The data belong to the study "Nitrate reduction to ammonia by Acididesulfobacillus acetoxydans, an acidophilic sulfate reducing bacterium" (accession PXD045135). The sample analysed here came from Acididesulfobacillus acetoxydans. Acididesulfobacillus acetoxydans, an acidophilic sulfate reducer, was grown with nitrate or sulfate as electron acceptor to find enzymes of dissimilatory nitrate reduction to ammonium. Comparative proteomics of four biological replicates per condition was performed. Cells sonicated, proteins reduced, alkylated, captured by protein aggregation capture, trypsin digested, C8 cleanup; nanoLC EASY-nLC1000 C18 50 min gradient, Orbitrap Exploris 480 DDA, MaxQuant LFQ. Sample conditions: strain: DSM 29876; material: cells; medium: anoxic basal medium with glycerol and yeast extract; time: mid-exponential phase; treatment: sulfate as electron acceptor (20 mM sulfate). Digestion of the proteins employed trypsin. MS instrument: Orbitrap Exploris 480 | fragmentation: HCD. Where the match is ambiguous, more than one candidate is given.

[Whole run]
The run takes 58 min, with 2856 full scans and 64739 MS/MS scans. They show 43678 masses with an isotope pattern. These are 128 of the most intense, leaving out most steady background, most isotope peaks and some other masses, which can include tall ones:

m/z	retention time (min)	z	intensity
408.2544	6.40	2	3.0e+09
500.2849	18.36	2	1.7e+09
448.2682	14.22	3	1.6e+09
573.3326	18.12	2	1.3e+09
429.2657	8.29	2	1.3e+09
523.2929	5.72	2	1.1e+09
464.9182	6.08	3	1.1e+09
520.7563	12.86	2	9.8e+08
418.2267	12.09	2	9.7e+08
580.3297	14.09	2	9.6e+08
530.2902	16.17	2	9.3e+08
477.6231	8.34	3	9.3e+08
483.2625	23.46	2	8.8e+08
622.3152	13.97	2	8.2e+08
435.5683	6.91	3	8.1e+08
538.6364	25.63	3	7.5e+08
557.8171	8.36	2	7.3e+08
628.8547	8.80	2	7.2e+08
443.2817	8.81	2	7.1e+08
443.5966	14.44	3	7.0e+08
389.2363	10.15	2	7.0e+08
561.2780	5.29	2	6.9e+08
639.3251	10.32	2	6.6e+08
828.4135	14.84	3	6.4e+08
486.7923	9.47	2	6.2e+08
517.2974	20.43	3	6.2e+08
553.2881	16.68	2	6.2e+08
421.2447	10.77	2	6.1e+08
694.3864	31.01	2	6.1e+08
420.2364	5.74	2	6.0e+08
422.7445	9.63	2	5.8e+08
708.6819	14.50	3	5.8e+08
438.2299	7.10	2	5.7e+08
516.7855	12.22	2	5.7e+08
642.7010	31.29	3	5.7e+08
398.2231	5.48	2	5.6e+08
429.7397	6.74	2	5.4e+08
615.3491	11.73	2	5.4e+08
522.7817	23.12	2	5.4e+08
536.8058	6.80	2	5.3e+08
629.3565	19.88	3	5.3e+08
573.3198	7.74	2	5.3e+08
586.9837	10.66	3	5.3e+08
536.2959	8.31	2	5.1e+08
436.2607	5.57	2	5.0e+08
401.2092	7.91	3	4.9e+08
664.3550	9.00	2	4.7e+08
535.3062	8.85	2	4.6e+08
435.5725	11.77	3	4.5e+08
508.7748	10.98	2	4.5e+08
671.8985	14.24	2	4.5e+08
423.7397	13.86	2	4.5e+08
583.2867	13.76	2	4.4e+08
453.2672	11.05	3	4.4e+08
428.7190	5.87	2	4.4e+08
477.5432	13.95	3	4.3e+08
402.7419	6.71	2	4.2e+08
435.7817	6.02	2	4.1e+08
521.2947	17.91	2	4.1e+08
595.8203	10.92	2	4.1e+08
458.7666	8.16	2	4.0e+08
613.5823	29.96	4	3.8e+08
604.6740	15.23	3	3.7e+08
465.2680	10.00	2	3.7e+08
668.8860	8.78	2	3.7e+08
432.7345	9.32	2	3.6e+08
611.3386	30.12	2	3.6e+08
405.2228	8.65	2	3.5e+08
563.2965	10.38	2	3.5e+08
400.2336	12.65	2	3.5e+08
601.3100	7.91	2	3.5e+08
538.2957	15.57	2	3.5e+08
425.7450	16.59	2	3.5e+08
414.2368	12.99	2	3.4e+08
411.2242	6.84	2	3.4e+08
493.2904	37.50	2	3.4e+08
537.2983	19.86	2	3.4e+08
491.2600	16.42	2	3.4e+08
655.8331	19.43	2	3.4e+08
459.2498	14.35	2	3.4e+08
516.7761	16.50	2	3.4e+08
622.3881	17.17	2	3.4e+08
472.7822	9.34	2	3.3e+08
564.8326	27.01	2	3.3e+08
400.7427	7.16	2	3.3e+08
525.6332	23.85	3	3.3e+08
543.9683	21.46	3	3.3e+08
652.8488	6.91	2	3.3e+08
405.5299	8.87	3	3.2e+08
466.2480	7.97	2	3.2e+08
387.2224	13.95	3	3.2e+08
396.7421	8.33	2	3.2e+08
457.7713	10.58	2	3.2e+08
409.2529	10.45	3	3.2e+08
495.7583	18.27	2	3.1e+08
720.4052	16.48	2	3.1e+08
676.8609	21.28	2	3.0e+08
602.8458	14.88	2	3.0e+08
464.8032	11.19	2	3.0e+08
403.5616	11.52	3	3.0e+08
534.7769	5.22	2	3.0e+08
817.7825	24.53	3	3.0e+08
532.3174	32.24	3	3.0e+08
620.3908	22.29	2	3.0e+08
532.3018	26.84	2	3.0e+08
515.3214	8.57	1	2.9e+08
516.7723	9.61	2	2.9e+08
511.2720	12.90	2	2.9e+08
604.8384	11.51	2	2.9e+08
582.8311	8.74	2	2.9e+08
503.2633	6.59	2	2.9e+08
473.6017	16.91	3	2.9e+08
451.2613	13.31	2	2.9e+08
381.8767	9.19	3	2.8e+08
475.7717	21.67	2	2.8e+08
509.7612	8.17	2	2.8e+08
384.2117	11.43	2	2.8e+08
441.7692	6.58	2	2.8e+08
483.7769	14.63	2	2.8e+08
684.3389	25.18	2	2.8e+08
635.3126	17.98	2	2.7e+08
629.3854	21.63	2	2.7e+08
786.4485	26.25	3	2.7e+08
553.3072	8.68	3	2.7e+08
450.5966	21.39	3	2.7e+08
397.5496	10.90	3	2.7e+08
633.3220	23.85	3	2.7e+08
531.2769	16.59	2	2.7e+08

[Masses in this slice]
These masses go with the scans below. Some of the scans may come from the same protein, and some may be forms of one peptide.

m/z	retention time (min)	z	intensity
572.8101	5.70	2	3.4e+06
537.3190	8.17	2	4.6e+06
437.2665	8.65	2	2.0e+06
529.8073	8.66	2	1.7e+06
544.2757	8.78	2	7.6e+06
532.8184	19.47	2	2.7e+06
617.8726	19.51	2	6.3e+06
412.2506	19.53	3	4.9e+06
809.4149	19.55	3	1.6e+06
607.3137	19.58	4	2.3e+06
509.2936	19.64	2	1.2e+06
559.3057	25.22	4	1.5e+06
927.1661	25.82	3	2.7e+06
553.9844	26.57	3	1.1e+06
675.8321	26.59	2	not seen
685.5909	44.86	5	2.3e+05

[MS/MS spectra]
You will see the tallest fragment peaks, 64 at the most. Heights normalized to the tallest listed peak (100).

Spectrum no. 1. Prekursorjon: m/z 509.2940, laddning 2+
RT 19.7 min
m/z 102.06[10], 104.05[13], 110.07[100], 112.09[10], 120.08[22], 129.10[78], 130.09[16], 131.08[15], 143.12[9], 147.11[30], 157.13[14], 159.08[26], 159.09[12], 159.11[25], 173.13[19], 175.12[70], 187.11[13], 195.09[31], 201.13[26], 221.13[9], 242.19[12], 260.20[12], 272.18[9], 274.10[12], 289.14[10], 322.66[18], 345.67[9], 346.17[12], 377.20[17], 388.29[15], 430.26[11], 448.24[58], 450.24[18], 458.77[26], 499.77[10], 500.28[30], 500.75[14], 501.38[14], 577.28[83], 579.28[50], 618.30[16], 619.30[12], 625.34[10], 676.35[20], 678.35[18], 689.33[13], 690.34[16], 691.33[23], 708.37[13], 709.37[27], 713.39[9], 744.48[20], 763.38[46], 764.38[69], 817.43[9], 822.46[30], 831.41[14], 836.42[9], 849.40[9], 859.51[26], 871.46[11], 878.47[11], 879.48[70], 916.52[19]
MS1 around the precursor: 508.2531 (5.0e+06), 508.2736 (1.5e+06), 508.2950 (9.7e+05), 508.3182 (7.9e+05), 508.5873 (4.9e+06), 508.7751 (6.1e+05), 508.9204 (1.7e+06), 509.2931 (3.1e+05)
Annotation: 129.10 = y1-H2O, 130.09 = y1-NH3, 131.08 = a2, 147.11 = y1, 159.08 = b2, 159.09 = immonium W, 242.19 = y2-H2O, 260.20 = y2, 274.10 = b3, 388.29 = y3, 430.26 = y7++, 458.77 = y8++, 500.28 = precursor-H2O++, 501.38 = y4, 744.48 = y6, 859.51 = y7, 871.46 = b8, 916.52 = y8
Call: TGDGWLKIK
Posterior probability: 0.99
Protein: Methionyl-tRNA formyltransferase (fmt, A0A8S0X0T5)
Probably co-isolated: M(+15.99)KDLNAASVEAAMR, charge 3, m/z 508.25; its peaks: 175.12 = y1, 377.20 = y3, 448.24 = y4, 577.28 = y5, 676.35 = y6, 689.33 = b6, 763.38 = y7

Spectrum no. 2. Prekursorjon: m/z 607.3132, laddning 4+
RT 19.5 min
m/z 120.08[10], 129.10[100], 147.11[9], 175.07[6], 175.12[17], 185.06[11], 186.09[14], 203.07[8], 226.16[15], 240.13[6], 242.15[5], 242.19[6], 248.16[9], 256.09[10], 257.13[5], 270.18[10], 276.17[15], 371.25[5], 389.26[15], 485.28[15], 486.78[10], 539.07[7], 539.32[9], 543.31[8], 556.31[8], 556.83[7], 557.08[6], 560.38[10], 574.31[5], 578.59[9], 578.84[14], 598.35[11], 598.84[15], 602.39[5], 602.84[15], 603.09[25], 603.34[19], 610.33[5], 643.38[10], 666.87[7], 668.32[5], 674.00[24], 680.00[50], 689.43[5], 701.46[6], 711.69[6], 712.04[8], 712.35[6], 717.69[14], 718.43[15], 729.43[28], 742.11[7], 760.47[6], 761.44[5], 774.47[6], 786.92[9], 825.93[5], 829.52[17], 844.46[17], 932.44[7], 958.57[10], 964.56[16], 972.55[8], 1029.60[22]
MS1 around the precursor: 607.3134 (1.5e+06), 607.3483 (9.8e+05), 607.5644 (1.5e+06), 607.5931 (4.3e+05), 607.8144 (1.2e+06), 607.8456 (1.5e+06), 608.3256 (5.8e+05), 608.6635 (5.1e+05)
Annotation: 120.08 = immonium F, 175.12 = y1, 276.17 = b2, 371.25 = b3-H2O, 389.26 = b3, 680.00 = y18+++, 717.69 = y19+++
Call: FKLPAAVNHADDTLSRRDEDR
Posterior probability: 0.60
Protein: Glycerophosphodiester phosphodiesterase domain protein (DEACI_1307, A0A8S0WML7), if the peptide is right
Probably co-isolated: GQAEGAVSIAAIK, charge 2, m/z 607.84; its peaks: 147.11 = y1, 186.09 = b2, 257.13 = b3, 602.39 = y6, 701.46 = y7, 829.52 = y9, 958.57 = y10, 1029.60 = y11

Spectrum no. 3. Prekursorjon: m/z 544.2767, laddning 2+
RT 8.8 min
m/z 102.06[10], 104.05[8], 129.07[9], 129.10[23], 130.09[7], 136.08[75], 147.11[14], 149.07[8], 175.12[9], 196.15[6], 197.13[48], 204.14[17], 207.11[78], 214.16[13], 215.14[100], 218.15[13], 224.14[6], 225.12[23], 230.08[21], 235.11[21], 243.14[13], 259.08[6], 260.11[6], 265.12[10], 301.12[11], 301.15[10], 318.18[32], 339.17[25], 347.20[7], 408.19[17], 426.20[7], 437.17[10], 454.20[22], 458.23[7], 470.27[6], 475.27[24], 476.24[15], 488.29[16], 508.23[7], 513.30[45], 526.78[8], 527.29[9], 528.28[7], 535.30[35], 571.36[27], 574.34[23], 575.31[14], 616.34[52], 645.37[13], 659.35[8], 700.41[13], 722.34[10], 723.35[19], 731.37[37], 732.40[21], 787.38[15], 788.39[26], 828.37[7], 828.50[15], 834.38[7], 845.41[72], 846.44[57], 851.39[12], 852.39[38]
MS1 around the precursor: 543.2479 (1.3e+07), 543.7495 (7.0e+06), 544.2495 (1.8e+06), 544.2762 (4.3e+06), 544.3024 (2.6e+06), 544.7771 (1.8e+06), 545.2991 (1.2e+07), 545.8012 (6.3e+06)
Annotation: 102.06 = a1, 129.10 = y1-H2O, 130.09 = y1-NH3, 147.11 = y1, 204.14 = y2, 215.14 = a2, 225.12 = b2-H2O, 243.14 = b2, 301.12 = internal NDA, 301.15 = y3-NH3, 318.18 = y3, 339.17 = b3-H2O, 454.20 = b4-H2O, 488.29 = y5, 528.28 = y6-NH3, 616.34 = y7, 731.37 = y8, 845.41 = y9
Call: EINDAGGINGK
Posterior probability: 0.99
Protein: Leu/Ile/Val-binding protein family signature (DEACI_1260, A0A8S0XVU6)
Probably co-isolated: AYEM(+15.99)VEEAK, charge 2, m/z 543.25; its peaks: 218.15 = y2, 235.11 = b2, 347.20 = y3, 476.24 = y4, 575.31 = y5, 722.34 = y6, 851.39 = y7

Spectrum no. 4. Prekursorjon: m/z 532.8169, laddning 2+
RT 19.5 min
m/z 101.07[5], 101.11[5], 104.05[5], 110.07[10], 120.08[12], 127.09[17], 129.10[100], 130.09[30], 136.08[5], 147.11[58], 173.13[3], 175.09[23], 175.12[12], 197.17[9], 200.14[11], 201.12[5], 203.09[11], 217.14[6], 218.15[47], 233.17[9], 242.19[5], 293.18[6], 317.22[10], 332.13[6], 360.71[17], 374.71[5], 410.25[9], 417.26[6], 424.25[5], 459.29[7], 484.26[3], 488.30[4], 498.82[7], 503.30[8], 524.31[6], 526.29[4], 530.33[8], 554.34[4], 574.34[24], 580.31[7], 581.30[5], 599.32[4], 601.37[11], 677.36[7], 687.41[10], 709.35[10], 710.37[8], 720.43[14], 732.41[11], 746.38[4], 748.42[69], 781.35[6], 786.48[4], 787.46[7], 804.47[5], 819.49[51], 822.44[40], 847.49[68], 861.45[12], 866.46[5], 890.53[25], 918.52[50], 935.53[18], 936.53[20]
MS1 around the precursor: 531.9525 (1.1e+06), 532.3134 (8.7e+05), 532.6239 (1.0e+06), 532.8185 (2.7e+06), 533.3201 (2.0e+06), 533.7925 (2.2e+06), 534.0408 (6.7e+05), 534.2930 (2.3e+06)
Annotation: 101.11 = immonium K, 120.08 = immonium F, 129.10 = y1-H2O, 130.09 = y1-NH3, 136.08 = immonium Y, 147.11 = y1, 200.14 = y2-H2O, 201.12 = y2-NH3, 218.15 = y2, 233.17 = a2, 293.18 = b5++, 317.22 = y3, 374.71 = b6++, 417.26 = b3, 424.25 = b7++, 488.30 = b4, 524.31 = precursor-NH3++, 720.43 = a6, 748.42 = b6, 819.49 = a7, 847.49 = b7, 890.53 = a8, 918.52 = b8
Call: FIRAPYVAK
Posterior probability: 0.99
Protein: Pyridoxal 5'-phosphate synthase subunit PdxT (pdxT, A0A8S0XUY0)

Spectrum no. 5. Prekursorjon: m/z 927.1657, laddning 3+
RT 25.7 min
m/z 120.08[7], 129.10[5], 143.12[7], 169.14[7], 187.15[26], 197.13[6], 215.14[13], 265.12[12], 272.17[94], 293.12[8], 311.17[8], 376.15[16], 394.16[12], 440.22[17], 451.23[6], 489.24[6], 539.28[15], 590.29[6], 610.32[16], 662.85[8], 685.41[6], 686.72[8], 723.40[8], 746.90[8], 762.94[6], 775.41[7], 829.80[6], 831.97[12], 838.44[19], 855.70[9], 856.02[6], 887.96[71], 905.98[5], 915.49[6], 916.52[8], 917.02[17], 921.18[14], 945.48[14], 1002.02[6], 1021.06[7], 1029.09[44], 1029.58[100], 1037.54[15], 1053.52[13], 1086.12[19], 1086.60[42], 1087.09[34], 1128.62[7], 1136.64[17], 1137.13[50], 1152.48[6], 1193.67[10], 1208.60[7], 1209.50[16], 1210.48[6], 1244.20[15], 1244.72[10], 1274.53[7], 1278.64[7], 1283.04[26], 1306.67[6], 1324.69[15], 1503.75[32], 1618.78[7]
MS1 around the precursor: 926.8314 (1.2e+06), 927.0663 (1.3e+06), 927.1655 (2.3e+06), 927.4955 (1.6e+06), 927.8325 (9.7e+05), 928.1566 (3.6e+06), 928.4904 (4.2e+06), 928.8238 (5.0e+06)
Annotation: 265.12 = a2, 293.12 = b2, 376.15 = b3-H2O, 394.16 = b3, 489.24 = b4-H2O, 590.29 = b5-H2O, 829.80 = y24+++, 831.97 = y16++, 917.02 = y18++, 1021.06 = y20-NH3++, 1029.58 = y20++, 1086.60 = y21++, 1087.09 = b20-H2O++, 1128.62 = y22-NH3++, 1137.13 = y22++, 1193.67 = y23++, 1244.20 = y24++
Call: EYTLTNPQGLHARPASLLVQ(+0.98)AAGQSR
Posterior probability: 0.35
Not ruled out: EYTLTNPQGLHARPASLLVQAAGQ(+0.98)SR (0.35)
Protein: Phosphocarrier protein HPr (DEACI_3464, A0A8S0VYH7), if the peptide is right

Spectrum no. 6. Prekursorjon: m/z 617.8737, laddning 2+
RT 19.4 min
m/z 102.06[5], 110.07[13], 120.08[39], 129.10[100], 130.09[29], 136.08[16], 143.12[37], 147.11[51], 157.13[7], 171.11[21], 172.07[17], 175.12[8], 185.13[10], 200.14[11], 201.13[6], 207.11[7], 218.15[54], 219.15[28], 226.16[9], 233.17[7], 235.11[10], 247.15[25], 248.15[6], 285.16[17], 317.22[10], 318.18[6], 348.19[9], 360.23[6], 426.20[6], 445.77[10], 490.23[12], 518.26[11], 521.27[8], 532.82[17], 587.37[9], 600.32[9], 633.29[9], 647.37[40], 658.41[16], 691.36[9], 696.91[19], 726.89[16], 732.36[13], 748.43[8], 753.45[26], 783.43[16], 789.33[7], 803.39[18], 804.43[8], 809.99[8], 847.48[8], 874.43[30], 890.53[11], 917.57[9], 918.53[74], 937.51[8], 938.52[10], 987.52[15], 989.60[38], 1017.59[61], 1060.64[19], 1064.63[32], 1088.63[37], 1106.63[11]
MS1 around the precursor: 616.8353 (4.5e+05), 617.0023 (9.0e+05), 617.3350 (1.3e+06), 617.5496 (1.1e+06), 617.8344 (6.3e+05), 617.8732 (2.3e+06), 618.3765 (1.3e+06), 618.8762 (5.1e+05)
Compared with scan 4, this peptide measures about 170.11 Da heavier. Recurring here: scan 4's y1, y2 and y3. Moved by the same mass: scan 4's b3 to 587.37 (b5 here), b4 to 658.41 (b6 here), b6 to 918.53 (b8 here), b7 to 1017.59 (b9 here), b8 to 1088.63 (b10 here).
Annotation: 120.08 = immonium F, 129.10 = y1-H2O, 130.09 = y1-NH3, 136.08 = immonium Y, 143.12 = a2, 147.11 = y1, 171.11 = b2, 200.14 = y2-H2O, 201.13 = y2-NH3, 218.15 = y2, 219.15 = internal VF-CO, 247.15 = internal VF, 317.22 = y3, 318.18 = b3, 360.23 = internal VFI, 532.82 = y9++, 587.37 = b5, 658.41 = b6, 890.53 = a8, 917.57 = y8, 918.53 = b8, 989.60 = a9, 1017.59 = b9, 1060.64 = a10, 1064.63 = y9, 1088.63 = b10
Call: AVFIRAPYVAK
Posterior probability: 0.99
Protein: Pyridoxal 5'-phosphate synthase subunit PdxT (pdxT, A0A8S0XUY0)

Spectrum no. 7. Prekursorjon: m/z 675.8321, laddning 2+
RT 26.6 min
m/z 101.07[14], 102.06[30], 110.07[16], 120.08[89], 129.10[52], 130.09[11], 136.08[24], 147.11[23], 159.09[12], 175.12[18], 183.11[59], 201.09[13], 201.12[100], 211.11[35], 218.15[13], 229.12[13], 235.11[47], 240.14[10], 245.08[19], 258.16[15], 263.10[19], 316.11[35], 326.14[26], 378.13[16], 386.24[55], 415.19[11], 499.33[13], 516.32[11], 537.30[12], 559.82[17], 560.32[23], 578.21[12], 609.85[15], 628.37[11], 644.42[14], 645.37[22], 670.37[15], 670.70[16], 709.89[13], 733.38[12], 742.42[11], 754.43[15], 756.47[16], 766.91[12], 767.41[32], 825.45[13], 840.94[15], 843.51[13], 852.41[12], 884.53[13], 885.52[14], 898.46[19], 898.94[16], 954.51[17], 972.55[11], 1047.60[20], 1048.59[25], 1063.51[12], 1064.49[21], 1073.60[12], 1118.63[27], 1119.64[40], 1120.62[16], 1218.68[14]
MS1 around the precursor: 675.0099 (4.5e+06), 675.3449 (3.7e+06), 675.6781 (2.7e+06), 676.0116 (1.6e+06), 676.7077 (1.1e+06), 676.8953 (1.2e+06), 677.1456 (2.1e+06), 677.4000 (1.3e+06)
Annotation: 102.06 = a1, 120.08 = immonium F, 129.10 = y1-H2O, 130.09 = y1-NH3, 147.11 = y1, 201.09 = b2, 852.41 = y8
Call: EAANIANMFAGNK
Posterior probability: 0.90
Protein: Leu/Ile/Val-binding protein family signature (DEACI_1260, A0A8S0XVU6)

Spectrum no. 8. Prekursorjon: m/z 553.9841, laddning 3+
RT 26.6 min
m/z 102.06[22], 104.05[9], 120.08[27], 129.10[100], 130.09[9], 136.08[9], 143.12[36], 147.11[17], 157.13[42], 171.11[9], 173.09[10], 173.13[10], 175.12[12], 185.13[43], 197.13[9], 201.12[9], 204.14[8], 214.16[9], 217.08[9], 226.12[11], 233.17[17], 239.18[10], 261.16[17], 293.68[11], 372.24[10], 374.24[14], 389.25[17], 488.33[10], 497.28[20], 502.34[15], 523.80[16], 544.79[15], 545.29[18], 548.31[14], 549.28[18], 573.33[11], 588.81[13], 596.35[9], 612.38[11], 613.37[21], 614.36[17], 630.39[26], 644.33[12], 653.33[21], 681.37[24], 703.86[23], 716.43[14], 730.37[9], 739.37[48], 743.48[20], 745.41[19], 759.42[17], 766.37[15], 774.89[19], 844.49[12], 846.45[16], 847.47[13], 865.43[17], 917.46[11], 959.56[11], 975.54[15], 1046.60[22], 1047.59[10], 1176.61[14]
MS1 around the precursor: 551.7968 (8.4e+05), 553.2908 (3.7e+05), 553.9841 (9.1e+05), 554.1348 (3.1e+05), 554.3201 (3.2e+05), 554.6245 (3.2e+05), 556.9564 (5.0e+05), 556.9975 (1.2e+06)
Annotation: 102.06 = immonium E, 129.10 = y1-H2O, 130.09 = y1-NH3, 143.12 = a2, 147.11 = y1, 171.11 = b2, 204.14 = y2, 261.16 = y3, 372.24 = y7++, 374.24 = y4, 497.28 = b5-H2O, 502.34 = y5, 523.80 = y10++, 548.31 = precursor-NH3+++, 573.33 = y11++, 596.35 = b6-H2O, 613.37 = y6-NH3, 614.36 = b6, 630.39 = y6, 681.37 = y13++, 743.48 = y7, 745.41 = y14++, 917.46 = b9, 959.56 = y9, 1046.60 = y10
Call: GLKDTVSSEIQKLGGK
Posterior probability: 0.99
Protein: Leu/Ile/Val-binding protein family signature (DEACI_1260, A0A8S0XVU6)

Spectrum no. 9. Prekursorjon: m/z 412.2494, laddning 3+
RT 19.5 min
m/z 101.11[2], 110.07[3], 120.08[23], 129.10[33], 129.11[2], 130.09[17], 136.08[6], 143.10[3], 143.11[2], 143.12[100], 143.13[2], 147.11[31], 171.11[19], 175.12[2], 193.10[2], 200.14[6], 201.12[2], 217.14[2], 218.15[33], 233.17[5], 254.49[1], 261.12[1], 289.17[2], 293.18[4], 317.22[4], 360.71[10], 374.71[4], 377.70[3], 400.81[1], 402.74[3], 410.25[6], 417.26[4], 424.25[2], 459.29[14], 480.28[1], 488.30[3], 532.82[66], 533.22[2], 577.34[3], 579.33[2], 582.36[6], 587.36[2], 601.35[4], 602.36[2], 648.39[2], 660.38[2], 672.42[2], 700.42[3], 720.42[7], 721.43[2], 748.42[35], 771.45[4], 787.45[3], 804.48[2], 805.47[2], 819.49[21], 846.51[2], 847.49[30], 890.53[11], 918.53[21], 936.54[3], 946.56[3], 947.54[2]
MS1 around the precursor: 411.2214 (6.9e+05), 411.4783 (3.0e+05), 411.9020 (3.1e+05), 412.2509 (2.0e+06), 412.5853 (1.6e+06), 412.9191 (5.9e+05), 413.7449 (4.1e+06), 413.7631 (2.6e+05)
Same neutral mass as scan 6, in a different charge state and at about the same time. Recurring here: scan 6's b2, b8, y1, y2, y3 and y9++.
Annotation: 101.11 = immonium K, 120.08 = immonium F, 129.10 = y1-H2O, 129.11 = immonium R, 130.09 = y1-NH3, 136.08 = immonium Y, 143.12 = a2, 147.11 = y1, 171.11 = b2, 200.14 = y2-H2O, 201.12 = y2-NH3, 218.15 = y2, 261.12 = internal PY, 289.17 = y5++, 317.22 = y3, 402.74 = y7++, 417.26 = internal FIR, 459.29 = y8++, 480.28 = y4, 488.30 = internal FIRA, 532.82 = y9++, 577.34 = y5, 582.36 = y10++, 648.39 = y6, 787.45 = y7-NH3, 804.48 = y7, 890.53 = a8, 918.53 = b8
Call: AVFIRAPYVAK
Posterior probability: 0.99
Protein: Pyridoxal 5'-phosphate synthase subunit PdxT (pdxT, A0A8S0XUY0)

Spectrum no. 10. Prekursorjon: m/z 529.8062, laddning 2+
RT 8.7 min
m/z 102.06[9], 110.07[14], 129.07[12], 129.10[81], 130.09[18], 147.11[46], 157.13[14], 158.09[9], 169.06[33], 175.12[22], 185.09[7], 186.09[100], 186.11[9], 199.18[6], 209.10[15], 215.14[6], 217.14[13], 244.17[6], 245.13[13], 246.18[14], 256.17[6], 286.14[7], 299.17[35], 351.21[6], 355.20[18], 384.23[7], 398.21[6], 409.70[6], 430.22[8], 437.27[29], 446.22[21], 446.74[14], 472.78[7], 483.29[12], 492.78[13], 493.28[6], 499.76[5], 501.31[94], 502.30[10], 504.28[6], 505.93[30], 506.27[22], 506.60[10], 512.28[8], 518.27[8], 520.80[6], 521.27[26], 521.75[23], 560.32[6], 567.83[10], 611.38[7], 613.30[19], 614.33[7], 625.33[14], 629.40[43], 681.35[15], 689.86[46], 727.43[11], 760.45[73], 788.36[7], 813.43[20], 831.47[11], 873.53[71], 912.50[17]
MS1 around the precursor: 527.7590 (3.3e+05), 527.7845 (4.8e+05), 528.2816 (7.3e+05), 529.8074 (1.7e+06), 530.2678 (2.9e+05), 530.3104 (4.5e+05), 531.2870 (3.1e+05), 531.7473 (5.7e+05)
Annotation: 129.10 = y1-H2O, 130.09 = y1-NH3, 147.11 = y1, 158.09 = a2, 169.06 = b2-NH3, 185.09 = internal PS, 186.09 = b2, 217.14 = internal LM-CO, 245.13 = internal LM, 246.18 = y2, 299.17 = b3, 355.20 = internal PSAV, 384.23 = internal KPSA, 398.21 = b8-H2O++, 430.22 = b4, 437.27 = y8++, 483.29 = y5-H2O, 492.78 = y9-NH3++, 501.31 = y5, 520.80 = precursor-H2O++, 629.40 = y6, 760.45 = y7, 813.43 = b8, 873.53 = y8, 912.50 = b9
Call: GQLMKPSAVK
Posterior probability: 0.99
Protein: Methionyl-tRNA formyltransferase (fmt, A0A8S0X0T5)

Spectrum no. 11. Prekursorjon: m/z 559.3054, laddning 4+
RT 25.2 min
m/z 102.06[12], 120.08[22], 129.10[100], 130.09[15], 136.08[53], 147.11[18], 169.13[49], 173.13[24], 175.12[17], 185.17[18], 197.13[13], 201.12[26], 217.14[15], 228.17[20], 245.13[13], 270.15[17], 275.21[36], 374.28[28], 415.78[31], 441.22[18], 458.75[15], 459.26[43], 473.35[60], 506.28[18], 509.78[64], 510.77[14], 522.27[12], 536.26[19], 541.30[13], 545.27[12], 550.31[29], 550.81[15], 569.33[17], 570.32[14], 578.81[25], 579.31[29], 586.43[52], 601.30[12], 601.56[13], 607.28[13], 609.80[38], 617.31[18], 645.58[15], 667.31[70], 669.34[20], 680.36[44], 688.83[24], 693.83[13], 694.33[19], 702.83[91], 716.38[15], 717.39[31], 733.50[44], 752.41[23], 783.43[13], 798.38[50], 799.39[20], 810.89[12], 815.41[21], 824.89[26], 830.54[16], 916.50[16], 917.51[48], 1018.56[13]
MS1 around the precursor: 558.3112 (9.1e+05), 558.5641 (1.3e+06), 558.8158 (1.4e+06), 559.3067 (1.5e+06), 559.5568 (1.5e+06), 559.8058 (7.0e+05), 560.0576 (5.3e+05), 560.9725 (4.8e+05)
Annotation: 102.06 = immonium E, 120.08 = immonium F, 129.10 = y1-H2O, 130.09 = y1-NH3, 136.08 = immonium Y, 147.11 = y1, 228.17 = internal VK, 245.13 = b4-NH3++, 275.21 = y2, 374.28 = y3, 415.78 = y7++, 473.35 = y4, 506.28 = b4, 536.26 = b8-H2O++, 545.27 = b8++, 586.43 = y5, 609.80 = b9++, 667.31 = b10++, 669.34 = b5, 693.83 = b11-H2O++, 694.33 = b11-H2O++ isotope, 702.83 = b11++, 733.50 = y6, 783.43 = y13++, 798.38 = b6, 824.89 = b13++, 830.54 = y7
Call: RFTTYEKYEDAPFLVVKK
Posterior probability: 0.99
Protein: Transcriptional repressor NrdR (nrdR, A0A8S0WEE0)

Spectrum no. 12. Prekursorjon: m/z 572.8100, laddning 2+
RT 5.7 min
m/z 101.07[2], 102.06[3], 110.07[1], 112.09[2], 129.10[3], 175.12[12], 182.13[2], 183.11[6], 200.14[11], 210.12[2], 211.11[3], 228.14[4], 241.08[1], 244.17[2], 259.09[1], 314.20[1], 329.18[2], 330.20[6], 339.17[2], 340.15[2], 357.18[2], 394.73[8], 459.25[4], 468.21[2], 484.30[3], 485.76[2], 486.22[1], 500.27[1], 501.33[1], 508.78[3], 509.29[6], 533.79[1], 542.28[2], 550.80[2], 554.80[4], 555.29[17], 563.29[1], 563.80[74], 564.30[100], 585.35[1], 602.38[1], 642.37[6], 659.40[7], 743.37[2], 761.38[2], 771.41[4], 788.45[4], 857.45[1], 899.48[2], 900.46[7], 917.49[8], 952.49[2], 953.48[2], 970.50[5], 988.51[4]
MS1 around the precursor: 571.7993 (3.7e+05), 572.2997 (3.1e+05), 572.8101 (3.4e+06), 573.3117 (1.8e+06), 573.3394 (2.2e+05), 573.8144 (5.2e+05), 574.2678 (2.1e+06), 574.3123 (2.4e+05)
Annotation: 101.07 = a1, 102.06 = immonium E, 112.09 = immonium R-NH3, 175.12 = y1, 200.14 = a2, 210.12 = b2-H2O, 211.11 = b2-NH3, 228.14 = b2, 241.08 = internal EE-H2O, 259.09 = internal EE, 314.20 = y2-NH3, 329.18 = a3, 330.20 = y6++, 339.17 = b3-H2O, 340.15 = b3-NH3, 357.18 = b3, 394.73 = y7++, 459.25 = y8++, 468.21 = b4-H2O, 484.30 = y4-NH3, 485.76 = b9++, 486.22 = b4, 500.27 = y9-NH3++, 501.33 = y4, 508.78 = y9++, 563.80 = precursor-H2O++, 564.30 = precursor-NH3++, 585.35 = y5-NH3, 602.38 = y5, 642.37 = y6-NH3, 659.40 = y6, 771.41 = y7-NH3, 788.45 = y7, 899.48 = y8-H2O, 900.46 = y8-NH3, 917.49 = y8, 952.49 = b9-H2O, 953.48 = b9-NH3, 970.50 = b9
Call: QVEEGTAVRR
Posterior probability: 0.99
Protein: Transcriptional repressor NrdR (nrdR, A0A8S0WEE0)

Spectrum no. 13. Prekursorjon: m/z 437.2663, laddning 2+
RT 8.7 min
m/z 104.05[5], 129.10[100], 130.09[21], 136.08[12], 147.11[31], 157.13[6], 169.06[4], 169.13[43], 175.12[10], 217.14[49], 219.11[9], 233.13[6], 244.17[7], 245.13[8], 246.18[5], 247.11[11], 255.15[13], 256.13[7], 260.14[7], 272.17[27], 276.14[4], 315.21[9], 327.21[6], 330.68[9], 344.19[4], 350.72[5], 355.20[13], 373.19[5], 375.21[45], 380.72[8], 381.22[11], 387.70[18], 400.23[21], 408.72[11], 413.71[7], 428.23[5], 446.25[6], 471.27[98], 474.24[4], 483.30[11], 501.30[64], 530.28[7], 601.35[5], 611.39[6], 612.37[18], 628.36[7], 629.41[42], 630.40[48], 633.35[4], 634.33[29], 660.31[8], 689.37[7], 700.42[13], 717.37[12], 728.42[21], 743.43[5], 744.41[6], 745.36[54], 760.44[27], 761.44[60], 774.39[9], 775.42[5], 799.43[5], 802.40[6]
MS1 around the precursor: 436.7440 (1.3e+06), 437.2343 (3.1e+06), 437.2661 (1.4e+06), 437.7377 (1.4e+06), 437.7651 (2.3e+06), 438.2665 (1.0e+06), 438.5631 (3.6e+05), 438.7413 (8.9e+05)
Relative to scan 10, this peptide measures about 185.08 Da lighter. The two peak together, so the shorter may have broken off the longer in the ion source. Recurring here: scan 10's y1, y2, y5, y6 and y7. Moved by the same mass: scan 10's b4 to 245.13 (b2 here), b8 to 628.36 (b6 here).
Annotation: 104.05 = immonium M, 129.10 = y1-H2O, 130.09 = y1-NH3, 147.11 = y1, 217.14 = a2, 245.13 = b2, 246.18 = y2, 256.13 = internal PSA, 315.21 = y6++, 355.20 = b7-H2O++, 380.72 = y7++, 483.30 = y5-H2O, 501.30 = y5, 611.39 = y6-H2O, 612.37 = y6-NH3, 628.36 = b6, 629.41 = y6, 743.43 = y7-NH3, 760.44 = y7
Call: LMKPSAVK
Posterior probability: 0.98
Protein: Methionyl-tRNA formyltransferase (fmt, A0A8S0X0T5)

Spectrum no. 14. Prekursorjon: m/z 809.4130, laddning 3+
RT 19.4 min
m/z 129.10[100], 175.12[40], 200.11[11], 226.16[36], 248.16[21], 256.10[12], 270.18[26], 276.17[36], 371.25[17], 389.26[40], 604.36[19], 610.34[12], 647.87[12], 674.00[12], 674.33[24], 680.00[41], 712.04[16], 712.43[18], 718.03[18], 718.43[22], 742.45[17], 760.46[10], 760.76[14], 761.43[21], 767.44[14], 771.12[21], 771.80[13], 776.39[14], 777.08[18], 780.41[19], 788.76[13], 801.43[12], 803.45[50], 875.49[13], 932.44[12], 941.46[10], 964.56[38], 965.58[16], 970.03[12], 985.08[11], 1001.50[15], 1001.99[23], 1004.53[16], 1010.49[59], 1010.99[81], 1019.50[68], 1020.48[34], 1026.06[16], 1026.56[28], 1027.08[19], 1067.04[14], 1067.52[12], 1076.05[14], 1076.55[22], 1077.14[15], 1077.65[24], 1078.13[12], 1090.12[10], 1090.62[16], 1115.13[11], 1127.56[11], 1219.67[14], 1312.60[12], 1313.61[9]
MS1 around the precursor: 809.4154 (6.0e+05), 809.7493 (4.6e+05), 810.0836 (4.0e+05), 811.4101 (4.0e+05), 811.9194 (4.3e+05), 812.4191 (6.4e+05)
Annotation: 175.12 = y1, 276.17 = b2, 371.25 = b3-H2O, 389.26 = b3, 680.00 = y18+++, 1004.53 = b18++, 1010.49 = y18-H2O++, 1010.99 = y18-NH3++, 1019.50 = y18++, 1067.04 = y19-H2O++, 1067.52 = y19-NH3++, 1076.05 = y19++, 1076.55 = y19++ isotope
Call: FKLPAAVNHADDTLSRRDEDR
Posterior probability: 0.60
Protein: Glycerophosphodiester phosphodiesterase domain protein (DEACI_1307, A0A8S0WML7), if the peptide is right

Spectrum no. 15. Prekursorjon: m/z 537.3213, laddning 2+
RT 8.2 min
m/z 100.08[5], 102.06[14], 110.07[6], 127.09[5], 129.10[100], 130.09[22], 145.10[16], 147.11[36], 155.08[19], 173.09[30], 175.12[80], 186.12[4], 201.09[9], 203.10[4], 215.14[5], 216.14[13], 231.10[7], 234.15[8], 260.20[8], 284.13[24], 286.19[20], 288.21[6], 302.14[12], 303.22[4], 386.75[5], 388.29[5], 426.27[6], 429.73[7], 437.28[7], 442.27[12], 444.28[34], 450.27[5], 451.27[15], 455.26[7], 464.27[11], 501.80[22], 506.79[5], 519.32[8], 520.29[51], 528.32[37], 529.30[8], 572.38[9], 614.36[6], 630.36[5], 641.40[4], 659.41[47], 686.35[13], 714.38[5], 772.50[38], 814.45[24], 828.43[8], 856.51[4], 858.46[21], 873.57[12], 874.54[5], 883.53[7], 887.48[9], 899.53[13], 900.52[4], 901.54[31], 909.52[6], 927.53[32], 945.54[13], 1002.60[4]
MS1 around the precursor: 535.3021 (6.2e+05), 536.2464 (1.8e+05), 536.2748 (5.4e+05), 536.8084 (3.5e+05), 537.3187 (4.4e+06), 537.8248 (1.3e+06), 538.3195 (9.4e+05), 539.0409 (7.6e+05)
Annotation: 102.06 = immonium E, 129.10 = y1-H2O, 130.09 = y1-NH3, 145.10 = a2, 147.11 = y1, 155.08 = b2-H2O, 173.09 = b2, 203.10 = internal TE-CO, 216.14 = y2-H2O, 231.10 = internal TE, 234.15 = y2, 284.13 = b3-H2O, 302.14 = b3, 386.75 = y7++, 426.27 = y4-H2O, 442.27 = y8-H2O++, 444.28 = y4, 451.27 = y8++, 455.26 = b9-H2O++, 464.27 = b9++, 501.80 = y9++, 528.32 = precursor-H2O++, 572.38 = y5, 630.36 = b6, 641.40 = y6-H2O, 659.41 = y6, 772.50 = y7, 883.53 = y8-H2O, 901.54 = y8, 909.52 = b9-H2O, 927.53 = b9, 1002.60 = y9
Call: ATELSKPLSK
Posterior probability: 0.90
Protein: DUF4391 domain-containing protein (DEACI_1509, A0A8S0XB74)

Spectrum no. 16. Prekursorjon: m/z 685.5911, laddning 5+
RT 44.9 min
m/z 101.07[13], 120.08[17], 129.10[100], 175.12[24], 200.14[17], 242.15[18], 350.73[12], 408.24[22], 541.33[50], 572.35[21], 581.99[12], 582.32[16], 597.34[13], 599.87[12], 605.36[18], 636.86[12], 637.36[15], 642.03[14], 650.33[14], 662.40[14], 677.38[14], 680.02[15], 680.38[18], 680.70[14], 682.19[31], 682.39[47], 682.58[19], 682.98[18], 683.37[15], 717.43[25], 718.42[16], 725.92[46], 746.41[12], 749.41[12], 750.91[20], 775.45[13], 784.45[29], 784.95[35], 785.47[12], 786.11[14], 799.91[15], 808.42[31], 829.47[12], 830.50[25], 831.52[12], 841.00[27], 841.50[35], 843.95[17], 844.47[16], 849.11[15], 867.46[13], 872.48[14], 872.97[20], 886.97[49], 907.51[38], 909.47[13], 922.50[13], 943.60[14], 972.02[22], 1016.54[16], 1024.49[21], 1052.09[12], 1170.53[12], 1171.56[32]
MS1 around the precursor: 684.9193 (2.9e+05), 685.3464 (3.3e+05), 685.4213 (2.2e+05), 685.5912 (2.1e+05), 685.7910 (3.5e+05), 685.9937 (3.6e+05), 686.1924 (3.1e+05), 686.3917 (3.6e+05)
Annotation: none made
Call: unknown

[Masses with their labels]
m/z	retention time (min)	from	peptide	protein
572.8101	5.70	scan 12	QVEEGTAVRR	nrdR
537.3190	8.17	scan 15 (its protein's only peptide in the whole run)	ATELSKPLSK	DUF4391 domain-containing protein (A0A8S0XB74) (rests on one peptide)
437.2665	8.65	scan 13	LMKPSAVK	fmt
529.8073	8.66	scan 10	GQLMKPSAVK	fmt
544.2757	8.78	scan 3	EINDAGGINGK	Leu/Ile/Val-binding protein family signature (A0A8S0XVU6)
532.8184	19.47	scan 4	FIRAPYVAK	pdxT
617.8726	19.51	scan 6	AVFIRAPYVAK	pdxT
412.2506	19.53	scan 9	AVFIRAPYVAK	pdxT
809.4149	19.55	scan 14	FKLPAAVNHADDTLSRRDEDR (uncertain)	Glycerophosphodiester phosphodiesterase domain protein (A0A8S0WML7), if the peptide is right
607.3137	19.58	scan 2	FKLPAAVNHADDTLSRRDEDR (uncertain)	Glycerophosphodiester phosphodiesterase domain protein (A0A8S0WML7), if the peptide is right
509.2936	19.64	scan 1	TGDGWLKIK	fmt
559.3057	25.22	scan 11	RFTTYEKYEDAPFLVVKK	nrdR
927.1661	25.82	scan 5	EYTLTNPQGLHARPASLLVQ(+0.98)AAGQSR (only a guess)	Phosphocarrier protein HPr (A0A8S0VYH7), if the peptide is right
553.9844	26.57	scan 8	GLKDTVSSEIQKLGGK	Leu/Ile/Val-binding protein family signature (A0A8S0XVU6)
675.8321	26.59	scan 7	EAANIANMFAGNK	Leu/Ile/Val-binding protein family signature (A0A8S0XVU6)
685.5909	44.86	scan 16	unlabelled	-

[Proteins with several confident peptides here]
- Scans 1, 10 and 13: 3 peptides of Methionyl-tRNA formyltransferase (fmt, A0A8S0X0T5). These scans cover residues 40-49 and 344-352 of its 381 residues.
- Scans 3, 7 and 8: 3 peptides of Leu/Ile/Val-binding protein family signature (DEACI_1260, A0A8S0XVU6). These scans cover residues 73-83, 98-110 and 193-208 of its 389 residues.
- Scans 4, 6 and 9: 2 peptides of Pyridoxal 5'-phosphate synthase subunit PdxT (pdxT, A0A8S0XUY0). These scans cover residues 124-134 of its 184 residues.
- Scans 11 and 12: 2 peptides of Transcriptional repressor NrdR (nrdR, A0A8S0WEE0). These scans cover residues 18-27 and 37-54 of its 155 residues.